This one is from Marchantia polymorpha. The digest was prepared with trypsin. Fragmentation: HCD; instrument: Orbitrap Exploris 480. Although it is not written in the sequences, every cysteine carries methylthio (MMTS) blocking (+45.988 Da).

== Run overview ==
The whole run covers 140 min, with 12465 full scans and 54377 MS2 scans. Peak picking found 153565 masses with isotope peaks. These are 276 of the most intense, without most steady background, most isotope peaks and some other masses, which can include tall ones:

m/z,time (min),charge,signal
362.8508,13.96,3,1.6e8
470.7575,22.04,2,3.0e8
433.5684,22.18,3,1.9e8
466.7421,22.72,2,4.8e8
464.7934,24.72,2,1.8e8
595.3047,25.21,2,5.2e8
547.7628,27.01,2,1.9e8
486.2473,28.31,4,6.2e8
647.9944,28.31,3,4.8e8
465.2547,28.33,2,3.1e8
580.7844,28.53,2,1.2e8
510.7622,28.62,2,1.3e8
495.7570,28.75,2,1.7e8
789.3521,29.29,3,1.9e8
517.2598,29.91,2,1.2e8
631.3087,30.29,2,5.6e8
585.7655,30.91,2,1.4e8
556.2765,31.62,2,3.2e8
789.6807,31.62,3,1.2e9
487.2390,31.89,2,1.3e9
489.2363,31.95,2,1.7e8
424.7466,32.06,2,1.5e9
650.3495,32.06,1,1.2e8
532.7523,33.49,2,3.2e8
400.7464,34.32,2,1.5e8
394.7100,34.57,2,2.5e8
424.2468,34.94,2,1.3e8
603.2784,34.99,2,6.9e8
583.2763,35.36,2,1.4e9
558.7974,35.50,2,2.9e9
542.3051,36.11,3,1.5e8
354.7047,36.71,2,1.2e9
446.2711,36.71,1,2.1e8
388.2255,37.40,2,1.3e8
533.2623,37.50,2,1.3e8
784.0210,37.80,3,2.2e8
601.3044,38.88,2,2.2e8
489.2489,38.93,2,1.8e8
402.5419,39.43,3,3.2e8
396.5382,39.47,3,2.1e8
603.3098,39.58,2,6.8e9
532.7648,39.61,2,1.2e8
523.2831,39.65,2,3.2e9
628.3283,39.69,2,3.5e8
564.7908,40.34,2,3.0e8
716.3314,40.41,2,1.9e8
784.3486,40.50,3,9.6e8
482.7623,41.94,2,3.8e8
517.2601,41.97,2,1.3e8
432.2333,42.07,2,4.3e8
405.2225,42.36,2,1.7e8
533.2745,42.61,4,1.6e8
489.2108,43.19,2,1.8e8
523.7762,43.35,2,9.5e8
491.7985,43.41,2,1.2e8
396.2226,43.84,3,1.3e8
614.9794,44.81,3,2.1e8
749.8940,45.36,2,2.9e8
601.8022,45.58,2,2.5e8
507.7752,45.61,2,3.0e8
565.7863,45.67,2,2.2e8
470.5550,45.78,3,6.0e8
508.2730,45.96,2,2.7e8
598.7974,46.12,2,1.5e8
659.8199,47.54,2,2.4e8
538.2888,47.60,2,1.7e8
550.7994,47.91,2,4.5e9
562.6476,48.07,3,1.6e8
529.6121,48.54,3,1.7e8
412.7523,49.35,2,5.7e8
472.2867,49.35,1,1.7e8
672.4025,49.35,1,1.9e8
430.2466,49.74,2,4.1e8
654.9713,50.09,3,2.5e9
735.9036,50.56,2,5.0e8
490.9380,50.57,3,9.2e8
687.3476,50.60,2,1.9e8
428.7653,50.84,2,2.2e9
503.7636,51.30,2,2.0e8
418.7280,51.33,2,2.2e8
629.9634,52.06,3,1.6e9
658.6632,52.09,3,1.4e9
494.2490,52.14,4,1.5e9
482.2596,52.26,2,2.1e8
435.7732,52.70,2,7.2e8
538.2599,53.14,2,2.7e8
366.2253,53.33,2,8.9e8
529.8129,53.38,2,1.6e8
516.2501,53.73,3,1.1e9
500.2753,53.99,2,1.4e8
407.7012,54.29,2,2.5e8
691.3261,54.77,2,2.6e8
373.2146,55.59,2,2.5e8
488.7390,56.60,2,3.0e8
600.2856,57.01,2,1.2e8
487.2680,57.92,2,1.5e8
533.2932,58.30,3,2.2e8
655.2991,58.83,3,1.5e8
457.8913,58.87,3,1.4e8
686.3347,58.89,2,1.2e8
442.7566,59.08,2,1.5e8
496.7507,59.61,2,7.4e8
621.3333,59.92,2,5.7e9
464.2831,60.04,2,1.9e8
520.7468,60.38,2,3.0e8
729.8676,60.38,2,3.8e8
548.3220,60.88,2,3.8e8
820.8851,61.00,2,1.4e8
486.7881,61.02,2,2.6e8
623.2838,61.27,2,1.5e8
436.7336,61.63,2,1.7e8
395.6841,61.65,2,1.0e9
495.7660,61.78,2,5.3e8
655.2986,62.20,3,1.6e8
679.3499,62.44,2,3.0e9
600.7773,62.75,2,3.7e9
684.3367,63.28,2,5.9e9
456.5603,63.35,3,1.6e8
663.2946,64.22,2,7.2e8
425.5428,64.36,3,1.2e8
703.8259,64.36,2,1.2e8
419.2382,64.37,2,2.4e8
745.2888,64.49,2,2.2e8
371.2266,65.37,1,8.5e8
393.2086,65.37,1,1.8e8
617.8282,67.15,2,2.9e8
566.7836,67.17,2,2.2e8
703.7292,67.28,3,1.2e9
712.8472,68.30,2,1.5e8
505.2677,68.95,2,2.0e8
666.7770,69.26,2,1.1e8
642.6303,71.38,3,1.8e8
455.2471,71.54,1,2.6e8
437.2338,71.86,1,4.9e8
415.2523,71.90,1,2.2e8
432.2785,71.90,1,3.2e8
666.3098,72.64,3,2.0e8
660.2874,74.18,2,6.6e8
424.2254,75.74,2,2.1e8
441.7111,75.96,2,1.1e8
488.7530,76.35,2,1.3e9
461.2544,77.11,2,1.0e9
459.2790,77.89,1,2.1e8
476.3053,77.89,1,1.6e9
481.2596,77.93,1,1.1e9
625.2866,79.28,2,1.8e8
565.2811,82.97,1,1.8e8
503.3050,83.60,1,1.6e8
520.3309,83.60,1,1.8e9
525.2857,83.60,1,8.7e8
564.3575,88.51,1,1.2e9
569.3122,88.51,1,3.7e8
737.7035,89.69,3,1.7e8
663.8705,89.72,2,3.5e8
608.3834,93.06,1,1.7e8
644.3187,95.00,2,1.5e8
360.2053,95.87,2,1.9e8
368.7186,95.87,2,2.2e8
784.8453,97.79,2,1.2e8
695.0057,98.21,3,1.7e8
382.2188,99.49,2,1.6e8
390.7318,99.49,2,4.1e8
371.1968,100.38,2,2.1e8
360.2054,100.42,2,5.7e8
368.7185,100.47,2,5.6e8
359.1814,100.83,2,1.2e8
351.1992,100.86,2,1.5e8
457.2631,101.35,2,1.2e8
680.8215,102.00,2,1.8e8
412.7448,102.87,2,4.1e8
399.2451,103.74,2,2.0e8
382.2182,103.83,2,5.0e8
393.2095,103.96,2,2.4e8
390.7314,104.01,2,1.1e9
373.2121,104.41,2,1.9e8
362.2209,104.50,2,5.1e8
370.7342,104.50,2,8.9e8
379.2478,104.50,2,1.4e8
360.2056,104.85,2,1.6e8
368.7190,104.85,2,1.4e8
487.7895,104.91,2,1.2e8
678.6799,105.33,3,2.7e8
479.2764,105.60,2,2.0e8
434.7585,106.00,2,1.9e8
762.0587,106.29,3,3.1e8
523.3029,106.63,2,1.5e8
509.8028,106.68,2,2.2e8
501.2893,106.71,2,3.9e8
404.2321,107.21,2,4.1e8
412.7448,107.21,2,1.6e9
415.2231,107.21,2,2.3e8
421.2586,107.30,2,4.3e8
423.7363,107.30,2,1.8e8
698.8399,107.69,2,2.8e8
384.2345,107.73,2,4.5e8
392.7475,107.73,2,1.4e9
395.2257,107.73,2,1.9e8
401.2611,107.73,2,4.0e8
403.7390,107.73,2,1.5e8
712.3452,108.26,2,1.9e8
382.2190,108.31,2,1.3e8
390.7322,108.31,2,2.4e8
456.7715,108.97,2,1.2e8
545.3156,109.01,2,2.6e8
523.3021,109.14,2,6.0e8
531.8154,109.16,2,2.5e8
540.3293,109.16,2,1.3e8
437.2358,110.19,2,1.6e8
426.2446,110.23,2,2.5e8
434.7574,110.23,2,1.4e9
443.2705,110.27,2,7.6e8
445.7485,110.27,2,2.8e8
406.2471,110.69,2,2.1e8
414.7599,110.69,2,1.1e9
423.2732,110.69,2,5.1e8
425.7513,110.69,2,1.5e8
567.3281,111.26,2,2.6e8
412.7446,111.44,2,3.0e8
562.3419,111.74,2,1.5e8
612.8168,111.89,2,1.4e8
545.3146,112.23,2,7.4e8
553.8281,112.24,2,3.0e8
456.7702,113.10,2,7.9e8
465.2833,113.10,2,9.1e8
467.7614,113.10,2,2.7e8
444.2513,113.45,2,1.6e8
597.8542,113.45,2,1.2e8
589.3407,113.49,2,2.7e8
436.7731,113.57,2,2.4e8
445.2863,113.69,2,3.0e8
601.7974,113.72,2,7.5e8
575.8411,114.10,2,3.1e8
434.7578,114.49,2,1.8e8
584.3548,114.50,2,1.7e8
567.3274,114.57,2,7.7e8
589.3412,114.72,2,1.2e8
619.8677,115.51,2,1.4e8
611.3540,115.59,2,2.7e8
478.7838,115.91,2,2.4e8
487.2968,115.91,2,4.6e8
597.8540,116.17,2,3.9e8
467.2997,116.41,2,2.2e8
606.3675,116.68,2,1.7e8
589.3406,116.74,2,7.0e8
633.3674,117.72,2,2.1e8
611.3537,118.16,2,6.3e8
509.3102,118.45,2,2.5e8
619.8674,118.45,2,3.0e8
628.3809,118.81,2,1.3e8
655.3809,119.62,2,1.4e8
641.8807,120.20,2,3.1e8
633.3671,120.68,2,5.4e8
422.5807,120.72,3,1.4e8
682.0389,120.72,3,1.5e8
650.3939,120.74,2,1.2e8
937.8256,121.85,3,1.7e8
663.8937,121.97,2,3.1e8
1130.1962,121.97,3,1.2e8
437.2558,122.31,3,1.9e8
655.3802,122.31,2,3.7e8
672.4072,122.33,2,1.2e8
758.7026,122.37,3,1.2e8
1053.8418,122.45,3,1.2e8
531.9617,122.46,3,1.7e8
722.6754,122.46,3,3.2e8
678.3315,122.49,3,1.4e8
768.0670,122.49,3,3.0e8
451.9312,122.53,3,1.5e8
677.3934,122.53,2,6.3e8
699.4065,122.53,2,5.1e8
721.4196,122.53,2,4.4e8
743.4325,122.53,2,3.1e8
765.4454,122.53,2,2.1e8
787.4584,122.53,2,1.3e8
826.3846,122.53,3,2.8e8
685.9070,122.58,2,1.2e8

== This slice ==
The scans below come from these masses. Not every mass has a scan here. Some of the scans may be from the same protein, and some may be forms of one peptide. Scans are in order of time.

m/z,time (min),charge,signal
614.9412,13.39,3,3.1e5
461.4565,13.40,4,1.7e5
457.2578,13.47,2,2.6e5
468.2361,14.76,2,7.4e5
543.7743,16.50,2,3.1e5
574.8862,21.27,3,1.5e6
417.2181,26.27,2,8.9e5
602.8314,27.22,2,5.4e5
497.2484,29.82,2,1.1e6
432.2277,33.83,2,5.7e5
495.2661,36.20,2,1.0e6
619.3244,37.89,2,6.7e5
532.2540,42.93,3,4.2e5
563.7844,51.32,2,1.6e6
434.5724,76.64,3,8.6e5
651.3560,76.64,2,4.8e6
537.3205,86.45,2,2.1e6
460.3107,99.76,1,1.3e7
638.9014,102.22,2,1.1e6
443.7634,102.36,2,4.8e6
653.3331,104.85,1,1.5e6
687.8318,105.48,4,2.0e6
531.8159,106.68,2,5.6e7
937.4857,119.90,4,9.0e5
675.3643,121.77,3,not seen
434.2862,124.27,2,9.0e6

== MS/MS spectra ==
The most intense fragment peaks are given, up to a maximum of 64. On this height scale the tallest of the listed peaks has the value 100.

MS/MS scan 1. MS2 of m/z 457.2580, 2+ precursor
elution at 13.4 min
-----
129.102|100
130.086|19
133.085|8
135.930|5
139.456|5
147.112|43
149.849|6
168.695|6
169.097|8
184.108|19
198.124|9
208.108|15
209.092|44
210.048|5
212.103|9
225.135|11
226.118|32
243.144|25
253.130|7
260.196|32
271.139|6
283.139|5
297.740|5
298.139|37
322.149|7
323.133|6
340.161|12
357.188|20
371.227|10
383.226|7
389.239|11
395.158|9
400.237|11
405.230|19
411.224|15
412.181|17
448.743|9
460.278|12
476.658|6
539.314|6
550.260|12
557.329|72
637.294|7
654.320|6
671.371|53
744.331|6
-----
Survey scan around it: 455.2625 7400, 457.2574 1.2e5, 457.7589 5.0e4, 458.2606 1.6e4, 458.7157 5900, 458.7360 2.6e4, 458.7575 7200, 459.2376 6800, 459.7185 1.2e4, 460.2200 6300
Best candidate: NKNPAEIK
Probability: 0.99
Not ruled out: none found
Ions assigned:
  147.112 y1
  260.196 y2
  389.239 y3
  460.278 y4
  557.329 y5
  671.371 y6
  400.237 y7^2+
  243.144 b2
  357.188 b3
  654.320 b6
  129.102 y1-18
  130.086 y1-17
  371.227 y3-18
  539.314 y5-18
  225.135 b2-18
  226.118 b2-17
  340.161 b3-17
  637.294 b6-17
  448.743 prec-17^2+
  169.097 int(PA)
  184.108 int(NP-28)
  212.103 int(NP)
  283.139 int(NPA)
  298.139 int(PAE)
  411.224 int(PAEI)
  412.181 int(NPAE)

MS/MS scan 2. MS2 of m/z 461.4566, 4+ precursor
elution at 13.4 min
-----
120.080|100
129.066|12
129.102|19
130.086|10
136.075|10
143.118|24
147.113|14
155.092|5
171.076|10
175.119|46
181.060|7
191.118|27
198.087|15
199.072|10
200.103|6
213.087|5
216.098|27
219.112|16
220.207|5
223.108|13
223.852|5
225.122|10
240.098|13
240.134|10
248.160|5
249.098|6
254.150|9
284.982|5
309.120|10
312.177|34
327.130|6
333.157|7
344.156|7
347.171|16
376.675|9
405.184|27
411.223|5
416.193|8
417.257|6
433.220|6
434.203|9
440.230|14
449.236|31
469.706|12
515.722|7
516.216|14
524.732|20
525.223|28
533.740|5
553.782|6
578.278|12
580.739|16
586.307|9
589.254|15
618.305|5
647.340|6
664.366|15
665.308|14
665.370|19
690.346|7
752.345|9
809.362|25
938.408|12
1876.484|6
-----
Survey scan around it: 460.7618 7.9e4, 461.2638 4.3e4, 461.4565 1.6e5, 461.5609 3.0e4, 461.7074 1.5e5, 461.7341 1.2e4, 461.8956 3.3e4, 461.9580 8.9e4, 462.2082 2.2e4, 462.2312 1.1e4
Best candidate: FAQSQSQQEGSSEHHR
Probability: 0.99
Not ruled out: none found
Ions assigned:
  175.119 y1
  312.177 y2
  449.236 y3
  225.122 y3^2+
  578.278 y4
  665.308 y5
  333.157 y5^2+
  752.345 y6
  376.675 y6^2+
  809.362 y7
  405.184 y7^2+
  938.408 y8
  469.706 y8^2+
  533.740 y9^2+
  219.112 b2
  347.171 b3
  434.203 b4
  524.732 y9-18^2+
  525.223 y9-17^2+
  589.254 y10-17^2+
  416.193 b4-18
  191.118 a2
  198.087 int(QS-18)
  200.103 int(AQ)
  216.098 int(QS)
  344.156 int(QSQ)
  120.080 F immonium

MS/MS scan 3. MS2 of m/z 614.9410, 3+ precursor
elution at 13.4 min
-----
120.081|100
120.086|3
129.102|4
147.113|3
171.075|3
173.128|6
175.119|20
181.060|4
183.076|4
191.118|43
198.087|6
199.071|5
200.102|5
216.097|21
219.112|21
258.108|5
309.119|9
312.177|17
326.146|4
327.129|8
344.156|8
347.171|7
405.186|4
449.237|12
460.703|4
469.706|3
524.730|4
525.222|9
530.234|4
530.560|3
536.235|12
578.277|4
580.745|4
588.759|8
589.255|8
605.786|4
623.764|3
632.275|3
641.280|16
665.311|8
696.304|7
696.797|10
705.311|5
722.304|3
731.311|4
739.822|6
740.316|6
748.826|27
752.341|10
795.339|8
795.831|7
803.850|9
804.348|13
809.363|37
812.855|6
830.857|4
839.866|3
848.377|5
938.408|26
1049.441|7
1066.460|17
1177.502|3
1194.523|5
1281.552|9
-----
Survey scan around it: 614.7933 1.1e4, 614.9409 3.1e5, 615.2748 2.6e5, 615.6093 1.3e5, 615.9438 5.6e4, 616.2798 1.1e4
The same neutral mass as scan 2, at another charge and at about the same time. The peaks in common include scan 2's y3, y4, y5, y6, y7, y7^2+, y8 and y8^2+.
Best candidate: FAQSQSQQEGSSEHHR
Probability: 0.99
Not ruled out: none found
Ions assigned:
  175.119 y1
  312.177 y2
  449.237 y3
  578.277 y4
  665.311 y5
  752.341 y6
  809.363 y7
  405.186 y7^2+
  938.408 y8
  469.706 y8^2+
  1066.460 y9
  1194.523 y10
  1281.552 y11
  641.280 y11^2+
  705.311 y12^2+
  748.826 y13^2+
  812.855 y14^2+
  848.377 y15^2+
  219.112 b2
  347.171 b3
  460.703 y8-18^2+
  1049.441 y9-17
  524.730 y9-18^2+
  525.222 y9-17^2+
  1177.502 y10-17
  588.759 y10-18^2+
  589.255 y10-17^2+
  696.304 y12-18^2+
  696.797 y12-17^2+
  739.822 y13-18^2+
  740.316 y13-17^2+
  803.850 y14-18^2+
  804.348 y14-17^2+
  839.866 y15-17^2+
  191.118 a2
  198.087 int(QS-18)
  200.102 int(AQ)
  216.097 int(QS)
  258.108 int(QE)
  326.146 int(QSQ-18)
  344.156 int(QSQ)
  120.081 F immonium

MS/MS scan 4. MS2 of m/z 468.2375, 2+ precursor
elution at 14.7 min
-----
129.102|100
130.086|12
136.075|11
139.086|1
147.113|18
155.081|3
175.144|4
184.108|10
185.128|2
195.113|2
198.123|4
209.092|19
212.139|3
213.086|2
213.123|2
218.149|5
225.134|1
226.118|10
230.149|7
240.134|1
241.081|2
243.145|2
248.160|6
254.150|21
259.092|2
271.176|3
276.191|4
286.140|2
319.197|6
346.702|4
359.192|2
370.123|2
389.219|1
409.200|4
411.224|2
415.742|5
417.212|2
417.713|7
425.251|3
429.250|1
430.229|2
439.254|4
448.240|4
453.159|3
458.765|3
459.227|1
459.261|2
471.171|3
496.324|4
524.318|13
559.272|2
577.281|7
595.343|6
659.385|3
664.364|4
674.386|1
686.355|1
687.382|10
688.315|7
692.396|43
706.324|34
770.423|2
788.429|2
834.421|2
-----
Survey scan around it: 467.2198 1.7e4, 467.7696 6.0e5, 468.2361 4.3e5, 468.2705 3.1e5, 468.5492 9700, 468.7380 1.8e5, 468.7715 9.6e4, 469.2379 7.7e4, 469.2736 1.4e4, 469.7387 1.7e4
Best candidate: TKEETAEK
Probability: 0.90
Not ruled out: none found
Ions assigned:
  147.113 y1
  448.240 y4
  577.281 y5
  706.324 y6
  834.421 y7
  417.713 y7^2+
  230.149 b2
  359.192 b3
  129.102 y1-18
  130.086 y1-17
  430.229 y4-18
  559.272 y5-18
  688.315 y6-18
  409.200 y7-17^2+
  212.139 b2-18
  213.123 b2-17
  286.140 b5-18^2+
  459.227 prec-18^2+

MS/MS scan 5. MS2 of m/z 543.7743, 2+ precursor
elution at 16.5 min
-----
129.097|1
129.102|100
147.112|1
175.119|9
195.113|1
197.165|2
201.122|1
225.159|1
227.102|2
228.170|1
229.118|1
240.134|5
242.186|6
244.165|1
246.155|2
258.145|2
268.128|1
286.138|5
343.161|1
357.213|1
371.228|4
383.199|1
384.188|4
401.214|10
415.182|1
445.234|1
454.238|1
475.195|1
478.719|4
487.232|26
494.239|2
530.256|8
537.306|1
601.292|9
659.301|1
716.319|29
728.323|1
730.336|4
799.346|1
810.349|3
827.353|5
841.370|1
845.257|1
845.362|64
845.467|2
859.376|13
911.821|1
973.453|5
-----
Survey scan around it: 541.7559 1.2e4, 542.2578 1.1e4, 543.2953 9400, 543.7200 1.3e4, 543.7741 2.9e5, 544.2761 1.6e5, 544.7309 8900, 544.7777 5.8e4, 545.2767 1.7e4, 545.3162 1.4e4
Best candidate: IKEGEEPER
Probability: 0.99
Not ruled out: none found
Ions assigned:
  175.119 y1
  401.214 y3
  530.256 y4
  659.301 y5
  716.319 y6
  845.362 y7
  973.453 y8
  487.232 y8^2+
  242.186 b2
  371.228 b3
  383.199 y3-18
  384.188 y3-17
  827.353 y7-18
  478.719 y8-17^2+
  225.159 b2-17
  227.102 int(EP)
  240.134 int(KE-18)
  258.145 int(KE)

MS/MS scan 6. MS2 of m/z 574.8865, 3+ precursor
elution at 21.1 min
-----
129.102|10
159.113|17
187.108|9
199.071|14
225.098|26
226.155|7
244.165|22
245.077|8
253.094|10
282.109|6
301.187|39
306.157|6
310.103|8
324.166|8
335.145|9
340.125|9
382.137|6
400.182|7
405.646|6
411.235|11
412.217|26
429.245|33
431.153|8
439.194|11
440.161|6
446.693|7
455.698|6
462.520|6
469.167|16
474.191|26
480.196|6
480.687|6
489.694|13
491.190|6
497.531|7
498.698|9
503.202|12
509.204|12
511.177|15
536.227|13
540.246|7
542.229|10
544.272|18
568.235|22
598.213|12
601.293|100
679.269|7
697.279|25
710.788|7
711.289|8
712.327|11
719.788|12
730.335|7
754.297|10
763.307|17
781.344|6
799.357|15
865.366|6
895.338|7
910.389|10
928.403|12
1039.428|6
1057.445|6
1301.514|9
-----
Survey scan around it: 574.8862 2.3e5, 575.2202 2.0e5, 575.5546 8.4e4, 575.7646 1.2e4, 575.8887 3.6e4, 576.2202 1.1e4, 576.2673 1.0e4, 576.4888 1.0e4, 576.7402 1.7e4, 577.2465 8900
Best candidate: unknown

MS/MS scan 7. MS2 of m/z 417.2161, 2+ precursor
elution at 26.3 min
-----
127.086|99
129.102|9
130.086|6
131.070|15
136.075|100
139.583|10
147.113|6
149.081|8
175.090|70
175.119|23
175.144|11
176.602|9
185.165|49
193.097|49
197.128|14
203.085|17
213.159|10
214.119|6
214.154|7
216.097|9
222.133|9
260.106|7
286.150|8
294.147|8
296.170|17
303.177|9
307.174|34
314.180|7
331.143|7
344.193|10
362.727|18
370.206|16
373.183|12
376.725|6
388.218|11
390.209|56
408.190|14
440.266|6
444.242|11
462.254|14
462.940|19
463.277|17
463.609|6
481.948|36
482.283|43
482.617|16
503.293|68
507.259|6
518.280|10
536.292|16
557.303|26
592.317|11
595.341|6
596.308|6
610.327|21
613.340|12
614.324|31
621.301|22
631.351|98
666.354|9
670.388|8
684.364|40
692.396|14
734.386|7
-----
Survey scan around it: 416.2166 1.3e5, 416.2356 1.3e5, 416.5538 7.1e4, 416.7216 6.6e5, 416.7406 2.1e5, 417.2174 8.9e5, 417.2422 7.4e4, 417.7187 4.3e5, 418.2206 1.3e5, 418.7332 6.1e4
Best candidate: AMQISQR
Probability: 0.90
Not ruled out: none found
Ions assigned:
  175.119 y1
  303.177 y2
  390.209 y3
  503.293 y4
  631.351 y5
  203.085 b2
  331.143 b3
  286.150 y2-17
  373.183 y3-17
  613.340 y5-18
  614.324 y5-17
  307.174 y5-18^2+
  175.090 a2

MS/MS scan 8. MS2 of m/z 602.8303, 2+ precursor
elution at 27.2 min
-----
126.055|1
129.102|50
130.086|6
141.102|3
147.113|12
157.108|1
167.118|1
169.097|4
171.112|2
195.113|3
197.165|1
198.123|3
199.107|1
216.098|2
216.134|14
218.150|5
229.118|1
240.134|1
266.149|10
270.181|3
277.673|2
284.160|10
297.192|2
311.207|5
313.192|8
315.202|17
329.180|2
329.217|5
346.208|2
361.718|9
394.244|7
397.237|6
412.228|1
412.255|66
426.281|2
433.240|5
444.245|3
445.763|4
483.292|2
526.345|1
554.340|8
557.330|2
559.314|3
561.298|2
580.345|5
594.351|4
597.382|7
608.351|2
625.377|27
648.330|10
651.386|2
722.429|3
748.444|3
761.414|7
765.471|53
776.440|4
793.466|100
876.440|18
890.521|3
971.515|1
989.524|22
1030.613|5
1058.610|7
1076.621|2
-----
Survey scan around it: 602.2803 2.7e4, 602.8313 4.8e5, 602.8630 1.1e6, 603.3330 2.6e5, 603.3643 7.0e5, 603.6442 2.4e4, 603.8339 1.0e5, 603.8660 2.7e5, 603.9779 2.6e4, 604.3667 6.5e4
Best candidate: SKLDLSQSQAK
Probability: 0.99
Not ruled out: none found
Ions assigned:
  147.113 y1
  218.150 y2
  346.208 y3
  433.240 y4
  561.298 y5
  648.330 y6
  761.414 y7
  876.440 y8
  989.524 y9
  559.314 y10^2+
  216.134 b2
  329.217 b3
  444.245 b4
  557.330 b5
  129.102 y1-18
  130.086 y1-17
  329.180 y3-17
  971.515 y9-18
  198.123 b2-18
  199.107 b2-17
  311.207 b3-18
Apparently also in the isolation window: RVVAQAPAPPAK, charge 2, m/z 602.86; its peaks: y3 315.202, y4 412.255, b4 426.281, y5 483.292, b5 554.340, y6 580.345, b6 625.377, y7 651.386, b7 722.429, b8 793.466, b9 890.521, b11 1058.610

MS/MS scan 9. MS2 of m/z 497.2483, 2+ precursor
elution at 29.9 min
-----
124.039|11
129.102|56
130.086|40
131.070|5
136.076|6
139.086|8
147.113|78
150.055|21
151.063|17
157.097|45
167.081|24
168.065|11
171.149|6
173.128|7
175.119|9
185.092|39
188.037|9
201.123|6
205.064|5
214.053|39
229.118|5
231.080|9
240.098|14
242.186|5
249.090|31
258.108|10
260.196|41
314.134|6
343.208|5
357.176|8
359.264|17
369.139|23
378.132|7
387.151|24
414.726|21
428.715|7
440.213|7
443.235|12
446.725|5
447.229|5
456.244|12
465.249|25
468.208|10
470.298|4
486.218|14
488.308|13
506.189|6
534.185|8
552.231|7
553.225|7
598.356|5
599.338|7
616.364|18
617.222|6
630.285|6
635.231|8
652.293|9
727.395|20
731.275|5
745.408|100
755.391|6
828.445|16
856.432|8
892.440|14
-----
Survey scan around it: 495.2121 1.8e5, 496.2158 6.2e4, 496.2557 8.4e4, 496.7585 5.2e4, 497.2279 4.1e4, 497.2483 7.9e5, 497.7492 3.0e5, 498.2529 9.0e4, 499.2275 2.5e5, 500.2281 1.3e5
Best candidate: TM[Oxidation]EQEVLK
Probability: 0.99
Not ruled out: none found
Ions assigned:
  147.113 y1
  260.196 y2
  359.264 y3
  488.308 y4
  616.364 y5
  745.408 y6
  892.440 y7
  446.725 y7^2+
  249.090 b2
  378.132 b3
  506.189 b4
  635.231 b5
  129.102 y1-18
  130.086 y1-17
  242.186 y2-18
  470.298 y4-18
  598.356 y5-18
  599.338 y5-17
  727.395 y6-18
  828.445 y7-64
  414.726 y7-64^2+
  185.092 b2-64
  231.080 b2-18
  314.134 b3-64
  617.222 b5-18
  465.249 prec-64^2+
  201.123 int(EV-28)
  229.118 int(EV)
  240.098 int(EQ-18)
  258.108 int(EQ)
  357.176 int(QEV)
  369.139 int(EQE-18)
  387.151 int(EQE)
  486.218 int(EQEV)
  534.185 int(M[Oxidation]EQE)
  447.229 y7^2+ 13C

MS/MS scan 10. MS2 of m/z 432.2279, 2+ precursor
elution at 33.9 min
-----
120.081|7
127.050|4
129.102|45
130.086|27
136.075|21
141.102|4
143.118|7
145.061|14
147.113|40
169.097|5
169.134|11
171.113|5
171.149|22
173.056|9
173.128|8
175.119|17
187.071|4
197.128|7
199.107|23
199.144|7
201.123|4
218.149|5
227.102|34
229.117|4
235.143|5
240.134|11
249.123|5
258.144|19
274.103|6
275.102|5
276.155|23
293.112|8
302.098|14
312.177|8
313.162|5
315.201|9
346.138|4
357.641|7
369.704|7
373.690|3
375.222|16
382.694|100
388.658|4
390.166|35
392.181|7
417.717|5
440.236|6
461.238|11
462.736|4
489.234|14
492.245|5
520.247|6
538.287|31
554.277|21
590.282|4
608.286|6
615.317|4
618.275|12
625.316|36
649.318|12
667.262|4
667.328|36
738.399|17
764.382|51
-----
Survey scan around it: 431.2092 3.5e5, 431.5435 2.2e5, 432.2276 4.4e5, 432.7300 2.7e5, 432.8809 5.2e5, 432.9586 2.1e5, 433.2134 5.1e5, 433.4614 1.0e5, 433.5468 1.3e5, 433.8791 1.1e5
Best candidate: VPEYVEK
Probability: 0.99
Not ruled out: none found
Ions assigned:
  147.113 y1
  276.155 y2
  375.222 y3
  538.287 y4
  667.328 y5
  764.382 y6
  382.694 y6^2+
  197.128 b2
  489.234 b4
  129.102 y1-18
  130.086 y1-17
  258.144 y2-18
  649.318 y5-18
  373.690 y6-18^2+
  169.134 a2
  461.238 a4
  199.107 int(PE-28)
  201.123 int(VE-28)
  227.102 int(PE)
  229.117 int(VE)
  275.102 int(EY-18)
  293.112 int(EY)
  390.166 int(PEY)
  392.181 int(EYV)
  618.275 int(PEYVE)
  136.075 Y immonium

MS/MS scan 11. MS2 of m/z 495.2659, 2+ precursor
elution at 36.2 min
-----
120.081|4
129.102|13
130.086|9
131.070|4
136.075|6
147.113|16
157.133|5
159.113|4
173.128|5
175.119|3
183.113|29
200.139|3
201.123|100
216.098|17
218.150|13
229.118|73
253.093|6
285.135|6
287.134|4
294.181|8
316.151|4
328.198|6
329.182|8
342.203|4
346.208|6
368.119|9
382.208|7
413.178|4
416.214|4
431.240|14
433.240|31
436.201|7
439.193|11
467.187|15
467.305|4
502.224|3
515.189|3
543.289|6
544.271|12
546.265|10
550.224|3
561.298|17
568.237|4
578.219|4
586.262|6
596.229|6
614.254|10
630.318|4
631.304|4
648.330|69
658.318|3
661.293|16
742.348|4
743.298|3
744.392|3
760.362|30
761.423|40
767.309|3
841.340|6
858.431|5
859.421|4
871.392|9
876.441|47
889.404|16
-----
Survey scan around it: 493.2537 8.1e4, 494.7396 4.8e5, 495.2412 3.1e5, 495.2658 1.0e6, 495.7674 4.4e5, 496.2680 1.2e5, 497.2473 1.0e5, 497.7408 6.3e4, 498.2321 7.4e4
Relative to scan 8, the neutral mass is about 215.13 Da lighter. Recurring here: scan 8's y1, y2, y3, y4, y5, y6 and y8. Shifted by that mass: that scan's b4 to 229.118 (b2 here), b5 to 342.203 (b3 here).
Best candidate: LDLSQSQAK
Probability: 0.99
Not ruled out: none found
Ions assigned:
  147.113 y1
  218.150 y2
  346.208 y3
  433.240 y4
  561.298 y5
  648.330 y6
  876.441 y8
  229.118 b2
  342.203 b3
  129.102 y1-18
  130.086 y1-17
  200.139 y2-18
  328.198 y3-18
  329.182 y3-17
  416.214 y4-17
  543.289 y5-18
  544.271 y5-17
  630.318 y6-18
  631.304 y6-17
  744.392 y7-17
  858.431 y8-18
  859.421 y8-17
  201.123 a2
  216.098 int(SQ)
  287.134 int(SQA)
  316.151 int(DLS)
Apparently also in the isolation window: VEVDDHFK, charge 2, m/z 494.74; its peaks: y2 294.181, y3 431.240, y4 546.265, y5 661.293, y6 760.362, y7 889.404

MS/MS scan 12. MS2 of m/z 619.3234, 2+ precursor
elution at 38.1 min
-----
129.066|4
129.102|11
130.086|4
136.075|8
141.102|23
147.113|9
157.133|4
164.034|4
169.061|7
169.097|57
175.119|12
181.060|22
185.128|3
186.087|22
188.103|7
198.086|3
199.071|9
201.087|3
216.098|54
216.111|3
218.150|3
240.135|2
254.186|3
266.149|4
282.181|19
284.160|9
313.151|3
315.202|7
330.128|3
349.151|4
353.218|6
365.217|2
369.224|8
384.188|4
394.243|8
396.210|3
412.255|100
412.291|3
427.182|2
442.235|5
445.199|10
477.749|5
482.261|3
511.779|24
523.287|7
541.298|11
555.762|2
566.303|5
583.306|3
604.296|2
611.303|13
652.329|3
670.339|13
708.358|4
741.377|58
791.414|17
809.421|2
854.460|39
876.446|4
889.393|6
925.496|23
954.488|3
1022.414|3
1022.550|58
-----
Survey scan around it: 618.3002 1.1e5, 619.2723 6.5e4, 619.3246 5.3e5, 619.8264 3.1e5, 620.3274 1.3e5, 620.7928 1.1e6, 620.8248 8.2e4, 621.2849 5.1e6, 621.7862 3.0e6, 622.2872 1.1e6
Best candidate: SQPAIAEEPPAK
Probability: 0.99
Not ruled out: none found
Ions assigned:
  147.113 y1
  218.150 y2
  315.202 y3
  412.255 y4
  541.298 y5
  670.339 y6
  741.377 y7
  854.460 y8
  925.496 y9
  1022.550 y10
  511.779 y10^2+
  216.098 b2
  313.151 b3
  384.188 b4
  129.102 y1-18
  130.086 y1-17
  394.243 y4-18
  523.287 y5-18
  652.329 y6-18
  198.086 b2-18
  199.071 b2-17
  188.103 a2
  141.102 int(PA-28)
  157.133 int(AI-28)
  169.097 int(PA)
  185.128 int(AI)
  201.087 int(AE)
  266.149 int(PPA)
  282.181 int(PAI)
  330.128 int(AEE)
  353.218 int(PAIA)
  427.182 int(AEEP)
  482.261 int(PAIAE)
  611.303 int(PAIAEE)

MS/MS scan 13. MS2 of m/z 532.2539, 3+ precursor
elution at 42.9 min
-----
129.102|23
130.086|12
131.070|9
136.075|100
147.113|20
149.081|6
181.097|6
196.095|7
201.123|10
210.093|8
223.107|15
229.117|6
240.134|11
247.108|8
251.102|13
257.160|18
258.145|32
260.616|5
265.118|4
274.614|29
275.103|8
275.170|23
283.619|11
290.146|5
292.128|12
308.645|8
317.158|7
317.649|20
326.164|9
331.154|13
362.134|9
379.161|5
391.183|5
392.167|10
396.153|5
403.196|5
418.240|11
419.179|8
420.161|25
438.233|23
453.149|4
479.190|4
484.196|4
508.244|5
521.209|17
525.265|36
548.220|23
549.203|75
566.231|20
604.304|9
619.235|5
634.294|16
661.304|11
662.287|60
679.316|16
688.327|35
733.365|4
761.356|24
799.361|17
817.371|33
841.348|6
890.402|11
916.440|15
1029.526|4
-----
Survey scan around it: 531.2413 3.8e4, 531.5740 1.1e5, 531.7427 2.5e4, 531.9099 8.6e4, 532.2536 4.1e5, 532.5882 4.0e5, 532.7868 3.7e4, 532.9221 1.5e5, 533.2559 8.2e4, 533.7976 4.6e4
Best candidate: QGNHEIVEYSYQK
Probability: 0.99
Not ruled out: none found
Ions assigned:
  147.113 y1
  275.170 y2
  438.233 y3
  525.265 y4
  688.327 y5
  817.371 y6
  916.440 y7
  1029.526 y8
  566.231 b5
  283.619 b5^2+
  679.316 b6
  129.102 y1-18
  130.086 y1-17
  257.160 y2-18
  258.145 y2-17
  508.244 y4-17
  799.361 y6-18
  419.179 b4-18
  420.161 b4-17
  210.093 b4-18^2+
  548.220 b5-18
  549.203 b5-17
  274.614 b5-18^2+
  275.103 b5-17^2+
  661.304 b6-18
  662.287 b6-17
  331.154 b6-18^2+
  761.356 b7-17
  890.402 b8-17
  201.123 int(VE-28)
  223.107 int(YS-28)
  229.117 int(VE)
  251.102 int(YS)
  292.128 int(YQ)
  379.161 int(SYQ)
  136.075 Y immonium

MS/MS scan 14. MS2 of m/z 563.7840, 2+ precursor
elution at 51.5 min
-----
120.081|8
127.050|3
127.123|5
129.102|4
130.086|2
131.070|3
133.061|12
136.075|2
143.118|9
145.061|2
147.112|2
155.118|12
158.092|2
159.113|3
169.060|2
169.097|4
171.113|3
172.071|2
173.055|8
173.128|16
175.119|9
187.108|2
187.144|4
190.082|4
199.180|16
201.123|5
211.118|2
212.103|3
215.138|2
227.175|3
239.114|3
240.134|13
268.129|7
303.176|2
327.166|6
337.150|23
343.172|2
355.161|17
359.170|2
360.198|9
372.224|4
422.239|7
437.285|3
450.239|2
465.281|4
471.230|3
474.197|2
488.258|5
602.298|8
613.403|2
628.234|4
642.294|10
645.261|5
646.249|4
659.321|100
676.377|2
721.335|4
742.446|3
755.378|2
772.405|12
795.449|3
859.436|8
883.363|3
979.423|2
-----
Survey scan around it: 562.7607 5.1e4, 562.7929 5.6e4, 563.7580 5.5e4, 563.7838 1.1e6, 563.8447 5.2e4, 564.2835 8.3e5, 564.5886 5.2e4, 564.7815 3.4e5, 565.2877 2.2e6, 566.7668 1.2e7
Best candidate: [Gln->pyro-Glu]-QGVSIGNQGQR
Probability: 0.99
Not ruled out: none found
Ions assigned:
  175.119 y1
  303.176 y2
  360.198 y3
  488.258 y4
  602.298 y5
  659.321 y6
  772.405 y7
  859.436 y8
  169.060 b2
  268.129 b3
  355.161 b4
  158.092 y1-17
  343.172 y3-17
  471.230 y4-17
  642.294 y6-17
  755.378 y7-17
  337.150 b4-18
  450.239 b5-18
  240.134 a3
  327.166 a4
  143.118 int(IG-28)
  159.113 int(VS-28)
  169.097 int(VS-18)
  171.113 int(IG)
  172.071 int(GN)
  173.128 int(SI-28)
  187.108 int(VS)
  201.123 int(SI)

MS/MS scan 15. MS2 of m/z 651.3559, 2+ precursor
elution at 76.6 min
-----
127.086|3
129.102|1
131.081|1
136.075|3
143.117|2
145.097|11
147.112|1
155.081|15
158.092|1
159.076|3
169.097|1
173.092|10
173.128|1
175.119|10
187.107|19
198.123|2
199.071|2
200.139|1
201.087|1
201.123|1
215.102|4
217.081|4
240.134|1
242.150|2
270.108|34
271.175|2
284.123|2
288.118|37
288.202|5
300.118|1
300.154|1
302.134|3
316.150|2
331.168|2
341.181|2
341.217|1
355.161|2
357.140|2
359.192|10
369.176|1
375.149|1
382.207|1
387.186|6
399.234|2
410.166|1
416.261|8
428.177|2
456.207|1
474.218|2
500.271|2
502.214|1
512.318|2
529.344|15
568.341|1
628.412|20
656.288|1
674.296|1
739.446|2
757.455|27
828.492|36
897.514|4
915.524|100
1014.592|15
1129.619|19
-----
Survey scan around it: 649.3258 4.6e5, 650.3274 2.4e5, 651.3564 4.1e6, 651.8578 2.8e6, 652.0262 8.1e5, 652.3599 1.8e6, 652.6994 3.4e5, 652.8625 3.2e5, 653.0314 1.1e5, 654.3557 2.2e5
Best candidate: ATDVSAEVLQIR
Probability: 0.99
Not ruled out: none found
Ions assigned:
  175.119 y1
  288.202 y2
  416.261 y3
  529.344 y4
  628.412 y5
  757.455 y6
  828.492 y7
  915.524 y8
  1014.592 y9
  1129.619 y10
  173.092 b2
  288.118 b3
  387.186 b4
  474.218 b5
  674.296 b7
  158.092 y1-17
  271.175 y2-17
  399.234 y3-17
  512.318 y4-17
  739.446 y6-18
  897.514 y8-18
  155.081 b2-18
  270.108 b3-18
  369.176 b4-18
  456.207 b5-18
  656.288 b7-18
  145.097 a2
  359.192 a4
  131.081 int(SA-28)
  159.076 int(SA)
  169.097 int(VS-18)
  187.107 int(VS)
  199.071 int(TD-18)
  201.087 int(AE)
  215.102 int(DV)
  217.081 int(TD)
  242.150 int(LQ)
  284.123 int(DVS-18)
  300.154 int(AEV)
  302.134 int(DVS)
  316.150 int(TDV)
  341.217 int(VLQ)

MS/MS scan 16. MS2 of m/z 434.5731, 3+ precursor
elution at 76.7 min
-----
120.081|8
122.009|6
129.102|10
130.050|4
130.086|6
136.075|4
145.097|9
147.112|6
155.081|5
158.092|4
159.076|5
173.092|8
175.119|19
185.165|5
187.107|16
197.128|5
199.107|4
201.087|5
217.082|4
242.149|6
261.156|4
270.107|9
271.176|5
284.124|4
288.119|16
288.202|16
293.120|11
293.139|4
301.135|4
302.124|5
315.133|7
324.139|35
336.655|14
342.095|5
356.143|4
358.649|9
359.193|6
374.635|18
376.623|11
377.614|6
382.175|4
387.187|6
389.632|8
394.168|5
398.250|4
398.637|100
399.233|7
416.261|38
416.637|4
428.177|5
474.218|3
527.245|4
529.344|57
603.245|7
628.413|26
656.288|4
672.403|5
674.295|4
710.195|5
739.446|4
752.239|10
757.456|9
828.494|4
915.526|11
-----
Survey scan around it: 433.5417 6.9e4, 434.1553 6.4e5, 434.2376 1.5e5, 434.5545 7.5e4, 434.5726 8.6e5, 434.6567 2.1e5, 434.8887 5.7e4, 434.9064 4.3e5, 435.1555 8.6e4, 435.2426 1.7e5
Same neutral mass as scan 15, at another charge and at about the same time. Shared peaks include that scan's y1, y2, y3, y4, y5, y6, y7 and y8.
Best candidate: ATDVSAEVLQIR
Probability: 0.99
Not ruled out: none found
Ions assigned:
  175.119 y1
  288.202 y2
  416.261 y3
  529.344 y4
  628.413 y5
  757.456 y6
  828.494 y7
  915.526 y8
  173.092 b2
  288.119 b3
  387.187 b4
  474.218 b5
  674.295 b7
  158.092 y1-17
  271.176 y2-17
  398.250 y3-18
  399.233 y3-17
  739.446 y6-18
  155.081 b2-18
  270.107 b3-18
  527.245 b6-18
  656.288 b7-18
  145.097 a2
  359.193 a4
  159.076 int(SA)
  187.107 int(VS)
  201.087 int(AE)
  217.082 int(TD)
  242.149 int(LQ)

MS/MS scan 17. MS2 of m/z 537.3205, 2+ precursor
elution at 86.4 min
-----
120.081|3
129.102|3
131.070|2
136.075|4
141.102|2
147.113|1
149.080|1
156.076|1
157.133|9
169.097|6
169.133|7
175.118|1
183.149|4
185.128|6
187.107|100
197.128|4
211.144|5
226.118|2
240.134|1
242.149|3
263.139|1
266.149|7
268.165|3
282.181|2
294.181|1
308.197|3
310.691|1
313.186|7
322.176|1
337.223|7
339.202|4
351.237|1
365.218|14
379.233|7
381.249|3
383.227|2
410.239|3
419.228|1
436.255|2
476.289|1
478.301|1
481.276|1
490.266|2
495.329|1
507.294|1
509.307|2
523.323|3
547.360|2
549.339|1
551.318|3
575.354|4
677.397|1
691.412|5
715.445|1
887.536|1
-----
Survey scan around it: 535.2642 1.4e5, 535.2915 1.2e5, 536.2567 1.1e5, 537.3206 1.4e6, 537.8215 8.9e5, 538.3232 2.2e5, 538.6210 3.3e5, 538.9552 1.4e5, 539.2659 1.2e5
Best candidate: ALQPLPAPVPA
Probability: 0.99
Not ruled out: none found
Ions assigned:
  187.107 y2
  383.227 y4
  551.318 y6
  185.128 b2
  313.186 b3
  410.239 b4
  523.323 b5
  691.412 b7
  887.536 b9
  169.097 y2-18
  268.165 y3-18
  365.218 y4-18
  157.133 a2
  495.329 a5
  169.133 int(PV-28)
  183.149 int(PL-28)
  197.128 int(PV)
  211.144 int(PL)
  226.118 int(QP)
  242.149 int(LQ)
  266.149 int(PAP)
  282.181 int(LPA)
  294.181 int(PVP)
  308.197 int(PLP)
  339.202 int(LQP)
  379.233 int(PLPA)
  436.255 int(QPLP)
  476.289 int(PLPAP)
  575.354 int(PLPAPV)

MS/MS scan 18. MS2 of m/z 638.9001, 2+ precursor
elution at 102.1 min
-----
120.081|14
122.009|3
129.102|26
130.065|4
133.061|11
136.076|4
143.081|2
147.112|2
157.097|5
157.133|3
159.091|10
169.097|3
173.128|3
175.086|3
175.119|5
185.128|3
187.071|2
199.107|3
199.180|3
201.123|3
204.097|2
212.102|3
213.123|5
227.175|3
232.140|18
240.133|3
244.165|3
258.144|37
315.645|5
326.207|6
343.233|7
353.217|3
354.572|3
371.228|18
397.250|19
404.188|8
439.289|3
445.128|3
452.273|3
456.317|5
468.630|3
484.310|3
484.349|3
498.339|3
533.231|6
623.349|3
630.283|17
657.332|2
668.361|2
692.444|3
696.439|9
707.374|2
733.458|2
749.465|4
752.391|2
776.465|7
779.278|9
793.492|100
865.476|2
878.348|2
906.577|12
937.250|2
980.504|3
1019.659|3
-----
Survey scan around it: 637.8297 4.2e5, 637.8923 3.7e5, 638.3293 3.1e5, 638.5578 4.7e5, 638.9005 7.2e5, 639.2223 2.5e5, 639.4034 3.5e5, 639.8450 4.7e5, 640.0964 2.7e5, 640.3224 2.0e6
Best candidate: SGLLLPPTPILR
Probability: 0.99
Not ruled out: none found
Ions assigned:
  175.119 y1
  498.339 y4
  696.439 y6
  793.492 y7
  397.250 y7^2+
  906.577 y8
  1019.659 y9
  258.144 b3
  371.228 b4
  484.310 b5
  776.465 y7-17
  240.133 b3-18
  353.217 b4-18
  343.233 a4
  456.317 a5
  199.107 int(PT)
  199.180 int(LL-28)
  227.175 int(LL)

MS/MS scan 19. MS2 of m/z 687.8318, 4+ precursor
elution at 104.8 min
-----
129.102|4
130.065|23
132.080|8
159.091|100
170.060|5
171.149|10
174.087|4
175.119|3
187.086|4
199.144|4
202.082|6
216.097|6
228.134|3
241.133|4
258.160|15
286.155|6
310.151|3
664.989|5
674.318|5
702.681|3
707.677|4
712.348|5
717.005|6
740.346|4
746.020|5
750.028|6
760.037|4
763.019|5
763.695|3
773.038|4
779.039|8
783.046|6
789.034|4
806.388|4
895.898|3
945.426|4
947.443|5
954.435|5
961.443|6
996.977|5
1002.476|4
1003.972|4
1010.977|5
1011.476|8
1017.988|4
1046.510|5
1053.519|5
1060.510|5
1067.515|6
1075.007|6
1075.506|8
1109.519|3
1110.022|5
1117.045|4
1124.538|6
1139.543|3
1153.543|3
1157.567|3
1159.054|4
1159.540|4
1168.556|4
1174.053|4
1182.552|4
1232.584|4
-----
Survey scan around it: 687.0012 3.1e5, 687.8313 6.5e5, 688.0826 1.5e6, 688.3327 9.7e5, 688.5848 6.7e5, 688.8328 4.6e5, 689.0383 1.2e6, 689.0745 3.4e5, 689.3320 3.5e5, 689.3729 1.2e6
Best candidate: not identified

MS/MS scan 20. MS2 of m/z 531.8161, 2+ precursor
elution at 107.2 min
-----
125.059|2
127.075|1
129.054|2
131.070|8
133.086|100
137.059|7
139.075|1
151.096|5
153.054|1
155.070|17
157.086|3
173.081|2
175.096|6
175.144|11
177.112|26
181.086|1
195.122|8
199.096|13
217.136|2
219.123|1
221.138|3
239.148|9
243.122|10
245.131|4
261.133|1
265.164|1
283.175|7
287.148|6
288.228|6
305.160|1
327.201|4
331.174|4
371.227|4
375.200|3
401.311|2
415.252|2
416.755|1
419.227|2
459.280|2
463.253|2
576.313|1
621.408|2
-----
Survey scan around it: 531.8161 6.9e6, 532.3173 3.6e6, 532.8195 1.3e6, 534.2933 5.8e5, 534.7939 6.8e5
Best candidate: no peptide assigned

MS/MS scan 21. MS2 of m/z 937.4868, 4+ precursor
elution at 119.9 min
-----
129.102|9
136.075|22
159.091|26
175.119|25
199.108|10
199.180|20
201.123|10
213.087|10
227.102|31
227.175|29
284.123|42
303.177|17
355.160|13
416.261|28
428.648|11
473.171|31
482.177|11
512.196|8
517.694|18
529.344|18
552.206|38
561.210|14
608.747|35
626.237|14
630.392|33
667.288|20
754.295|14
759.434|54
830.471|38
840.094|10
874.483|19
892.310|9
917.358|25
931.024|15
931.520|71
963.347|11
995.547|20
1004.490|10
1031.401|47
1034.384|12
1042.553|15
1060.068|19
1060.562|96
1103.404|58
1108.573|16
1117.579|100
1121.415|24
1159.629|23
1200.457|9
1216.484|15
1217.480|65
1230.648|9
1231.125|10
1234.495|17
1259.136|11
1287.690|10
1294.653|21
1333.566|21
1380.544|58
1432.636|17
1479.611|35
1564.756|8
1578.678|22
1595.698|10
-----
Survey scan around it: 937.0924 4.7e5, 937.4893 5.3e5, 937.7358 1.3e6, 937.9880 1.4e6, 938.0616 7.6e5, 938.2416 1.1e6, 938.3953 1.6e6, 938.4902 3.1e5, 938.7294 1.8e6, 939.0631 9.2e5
Best candidate: IIISDKPLREPVEEQLEEDPEGAVETAETILQR
Probability: 0.99
Not ruled out: none found
Ions assigned:
  175.119 y1
  303.177 y2
  416.261 y3
  529.344 y4
  630.392 y5
  759.434 y6
  830.471 y7
  931.520 y8
  1060.562 y9
  1159.629 y10
  1287.690 y12
  227.175 b2
  874.483 b15^2+
  931.024 b16^2+
  995.547 b17^2+
  1060.068 b18^2+
  1117.579 b19^2+
  1259.136 b22^2+
  1294.653 b23^2+
  1042.553 y9-18
  1108.573 b19-18^2+
  199.180 a2
  199.108 int(EP-28)
  201.123 int(IS)
  213.087 int(DP)
  227.102 int(EP)
  284.123 int(PEG)
  355.160 int(PEGA)

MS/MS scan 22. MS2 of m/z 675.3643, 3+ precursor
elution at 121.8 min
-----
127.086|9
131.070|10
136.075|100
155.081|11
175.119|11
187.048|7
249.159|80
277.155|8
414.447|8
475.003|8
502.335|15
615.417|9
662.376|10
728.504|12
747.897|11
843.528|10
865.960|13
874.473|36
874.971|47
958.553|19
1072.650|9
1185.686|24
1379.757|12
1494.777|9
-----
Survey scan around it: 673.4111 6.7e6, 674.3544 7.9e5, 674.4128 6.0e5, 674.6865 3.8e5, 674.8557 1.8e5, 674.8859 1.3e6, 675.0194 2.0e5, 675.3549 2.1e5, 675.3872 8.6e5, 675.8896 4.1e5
Best candidate: YIGPVDGHNLDDLITILR
Probability: 0.99
Not ruled out: none found
Ions assigned:
  175.119 y1
  502.335 y4
  615.417 y5
  728.504 y6
  843.528 y7
  958.553 y8
  1185.686 y10
  1379.757 y12
  1494.777 y13
  747.897 y13^2+
  874.473 y16^2+
  277.155 b2
  865.960 y16-17^2+
  249.159 a2
  127.086 int(GP-28)
  155.081 int(GP)
  136.075 Y immonium
  874.971 y16^2+ 13C

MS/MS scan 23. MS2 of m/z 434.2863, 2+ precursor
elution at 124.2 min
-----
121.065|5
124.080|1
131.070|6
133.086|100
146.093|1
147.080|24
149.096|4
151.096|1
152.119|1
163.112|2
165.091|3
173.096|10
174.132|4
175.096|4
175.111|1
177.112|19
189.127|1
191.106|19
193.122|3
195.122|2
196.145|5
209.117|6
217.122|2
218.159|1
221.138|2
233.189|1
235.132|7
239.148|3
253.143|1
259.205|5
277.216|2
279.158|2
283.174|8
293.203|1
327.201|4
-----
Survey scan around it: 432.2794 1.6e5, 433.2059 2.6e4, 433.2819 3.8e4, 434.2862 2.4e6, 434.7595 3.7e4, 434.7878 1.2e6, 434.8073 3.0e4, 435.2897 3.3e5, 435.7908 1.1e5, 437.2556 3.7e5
Best candidate: unidentified

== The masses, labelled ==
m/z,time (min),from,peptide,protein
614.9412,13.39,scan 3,FAQSQSQQEGSSEHHR,Survival protein SurE-like phosphatase/nucleotidase domain-containing protein (A0A176VVX2)
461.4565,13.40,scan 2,FAQSQSQQEGSSEHHR,Survival protein SurE-like phosphatase/nucleotidase domain-containing protein (A0A176VVX2)
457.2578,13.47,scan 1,NKNPAEIK,"Photosystem I reaction center subunit II, chloroplastic (A0A176WIF1)"
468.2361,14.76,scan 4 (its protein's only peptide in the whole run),TKEETAEK,TPM domain-containing protein (A0A176WGG9) (rests on one peptide)
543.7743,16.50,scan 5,IKEGEEPER,Survival protein SurE-like phosphatase/nucleotidase domain-containing protein (A0A176VVX2)
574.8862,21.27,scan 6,unknown,-
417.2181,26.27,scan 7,AMQISQR,TRAF-type domain-containing protein (A0A176VLF5)
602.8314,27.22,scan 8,SKLDLSQSQAK,Uncharacterized protein (A0A176WNF6)
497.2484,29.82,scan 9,TM[Oxidation]EQEVLK,TRAF-type domain-containing protein (A0A176VLF5)
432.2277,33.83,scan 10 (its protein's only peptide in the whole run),VPEYVEK,ARM repeat N-terminal plant domain-containing protein (A0A176VJL1) (rests on one peptide)
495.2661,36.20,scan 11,LDLSQSQAK,Uncharacterized protein (A0A176WNF6)
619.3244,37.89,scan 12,SQPAIAEEPPAK,C3H1-type domain-containing protein (A0A176WS34)
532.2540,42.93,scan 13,QGNHEIVEYSYQK,Coatomer subunit alpha (A0A176WJ72)
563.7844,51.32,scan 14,[Gln->pyro-Glu]-QGVSIGNQGQR,TRAF-type domain-containing protein (A0A176VLF5)
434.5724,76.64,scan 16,ATDVSAEVLQIR,TRAF-type domain-containing protein (A0A176VLF5)
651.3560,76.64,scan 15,ATDVSAEVLQIR,TRAF-type domain-containing protein (A0A176VLF5)
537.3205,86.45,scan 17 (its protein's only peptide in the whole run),ALQPLPAPVPA,ATP-dependent Clp protease proteolytic subunit (A0A176VUW5) (rests on one peptide)
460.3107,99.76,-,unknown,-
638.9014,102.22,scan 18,SGLLLPPTPILR,Coatomer subunit alpha (A0A176WJ72)
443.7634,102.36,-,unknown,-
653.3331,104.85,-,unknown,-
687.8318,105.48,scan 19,unknown,-
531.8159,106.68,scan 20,"probably an ethoxylated polymer, in a series 44.026 Da apart in neutral mass",-
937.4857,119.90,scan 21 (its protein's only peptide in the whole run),IIISDKPLREPVEEQLEEDPEGAVETAETILQR,Phosphoinositide phospholipase C (A0A176W1V0) (rests on one peptide)
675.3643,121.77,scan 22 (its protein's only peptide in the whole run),YIGPVDGHNLDDLITILR,1-deoxy-D-xylulose-5-phosphate synthase (A0A176VFQ7) (rests on one peptide)
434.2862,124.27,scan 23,unknown,-

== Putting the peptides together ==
- Scans 2, 3 and 5: 2 peptides of Survival protein SurE-like phosphatase/nucleotidase domain-containing protein (AXG93_2931s1500, A0A176VVX2). These scans cover residues 27-51 of its 400 residues.
- Scans 7, 9, 14, 15 and 16: 4 peptides of TRAF-type domain-containing protein (AXG93_517s1090, A0A176VLF5). These scans cover residues 326-336, 343-349, 371-378 and 385-396 of its 418 residues.
- Scans 8 and 11: 2 peptides of Uncharacterized protein (AXG93_2891s1480, A0A176WNF6). These scans cover residues 153-163 of its 572 residues.
- Scans 13 and 18: 2 peptides of Coatomer subunit alpha (AXG93_3671s1210, A0A176WJ72). These scans cover residues 687-699 and 794-805 of its 1264 residues.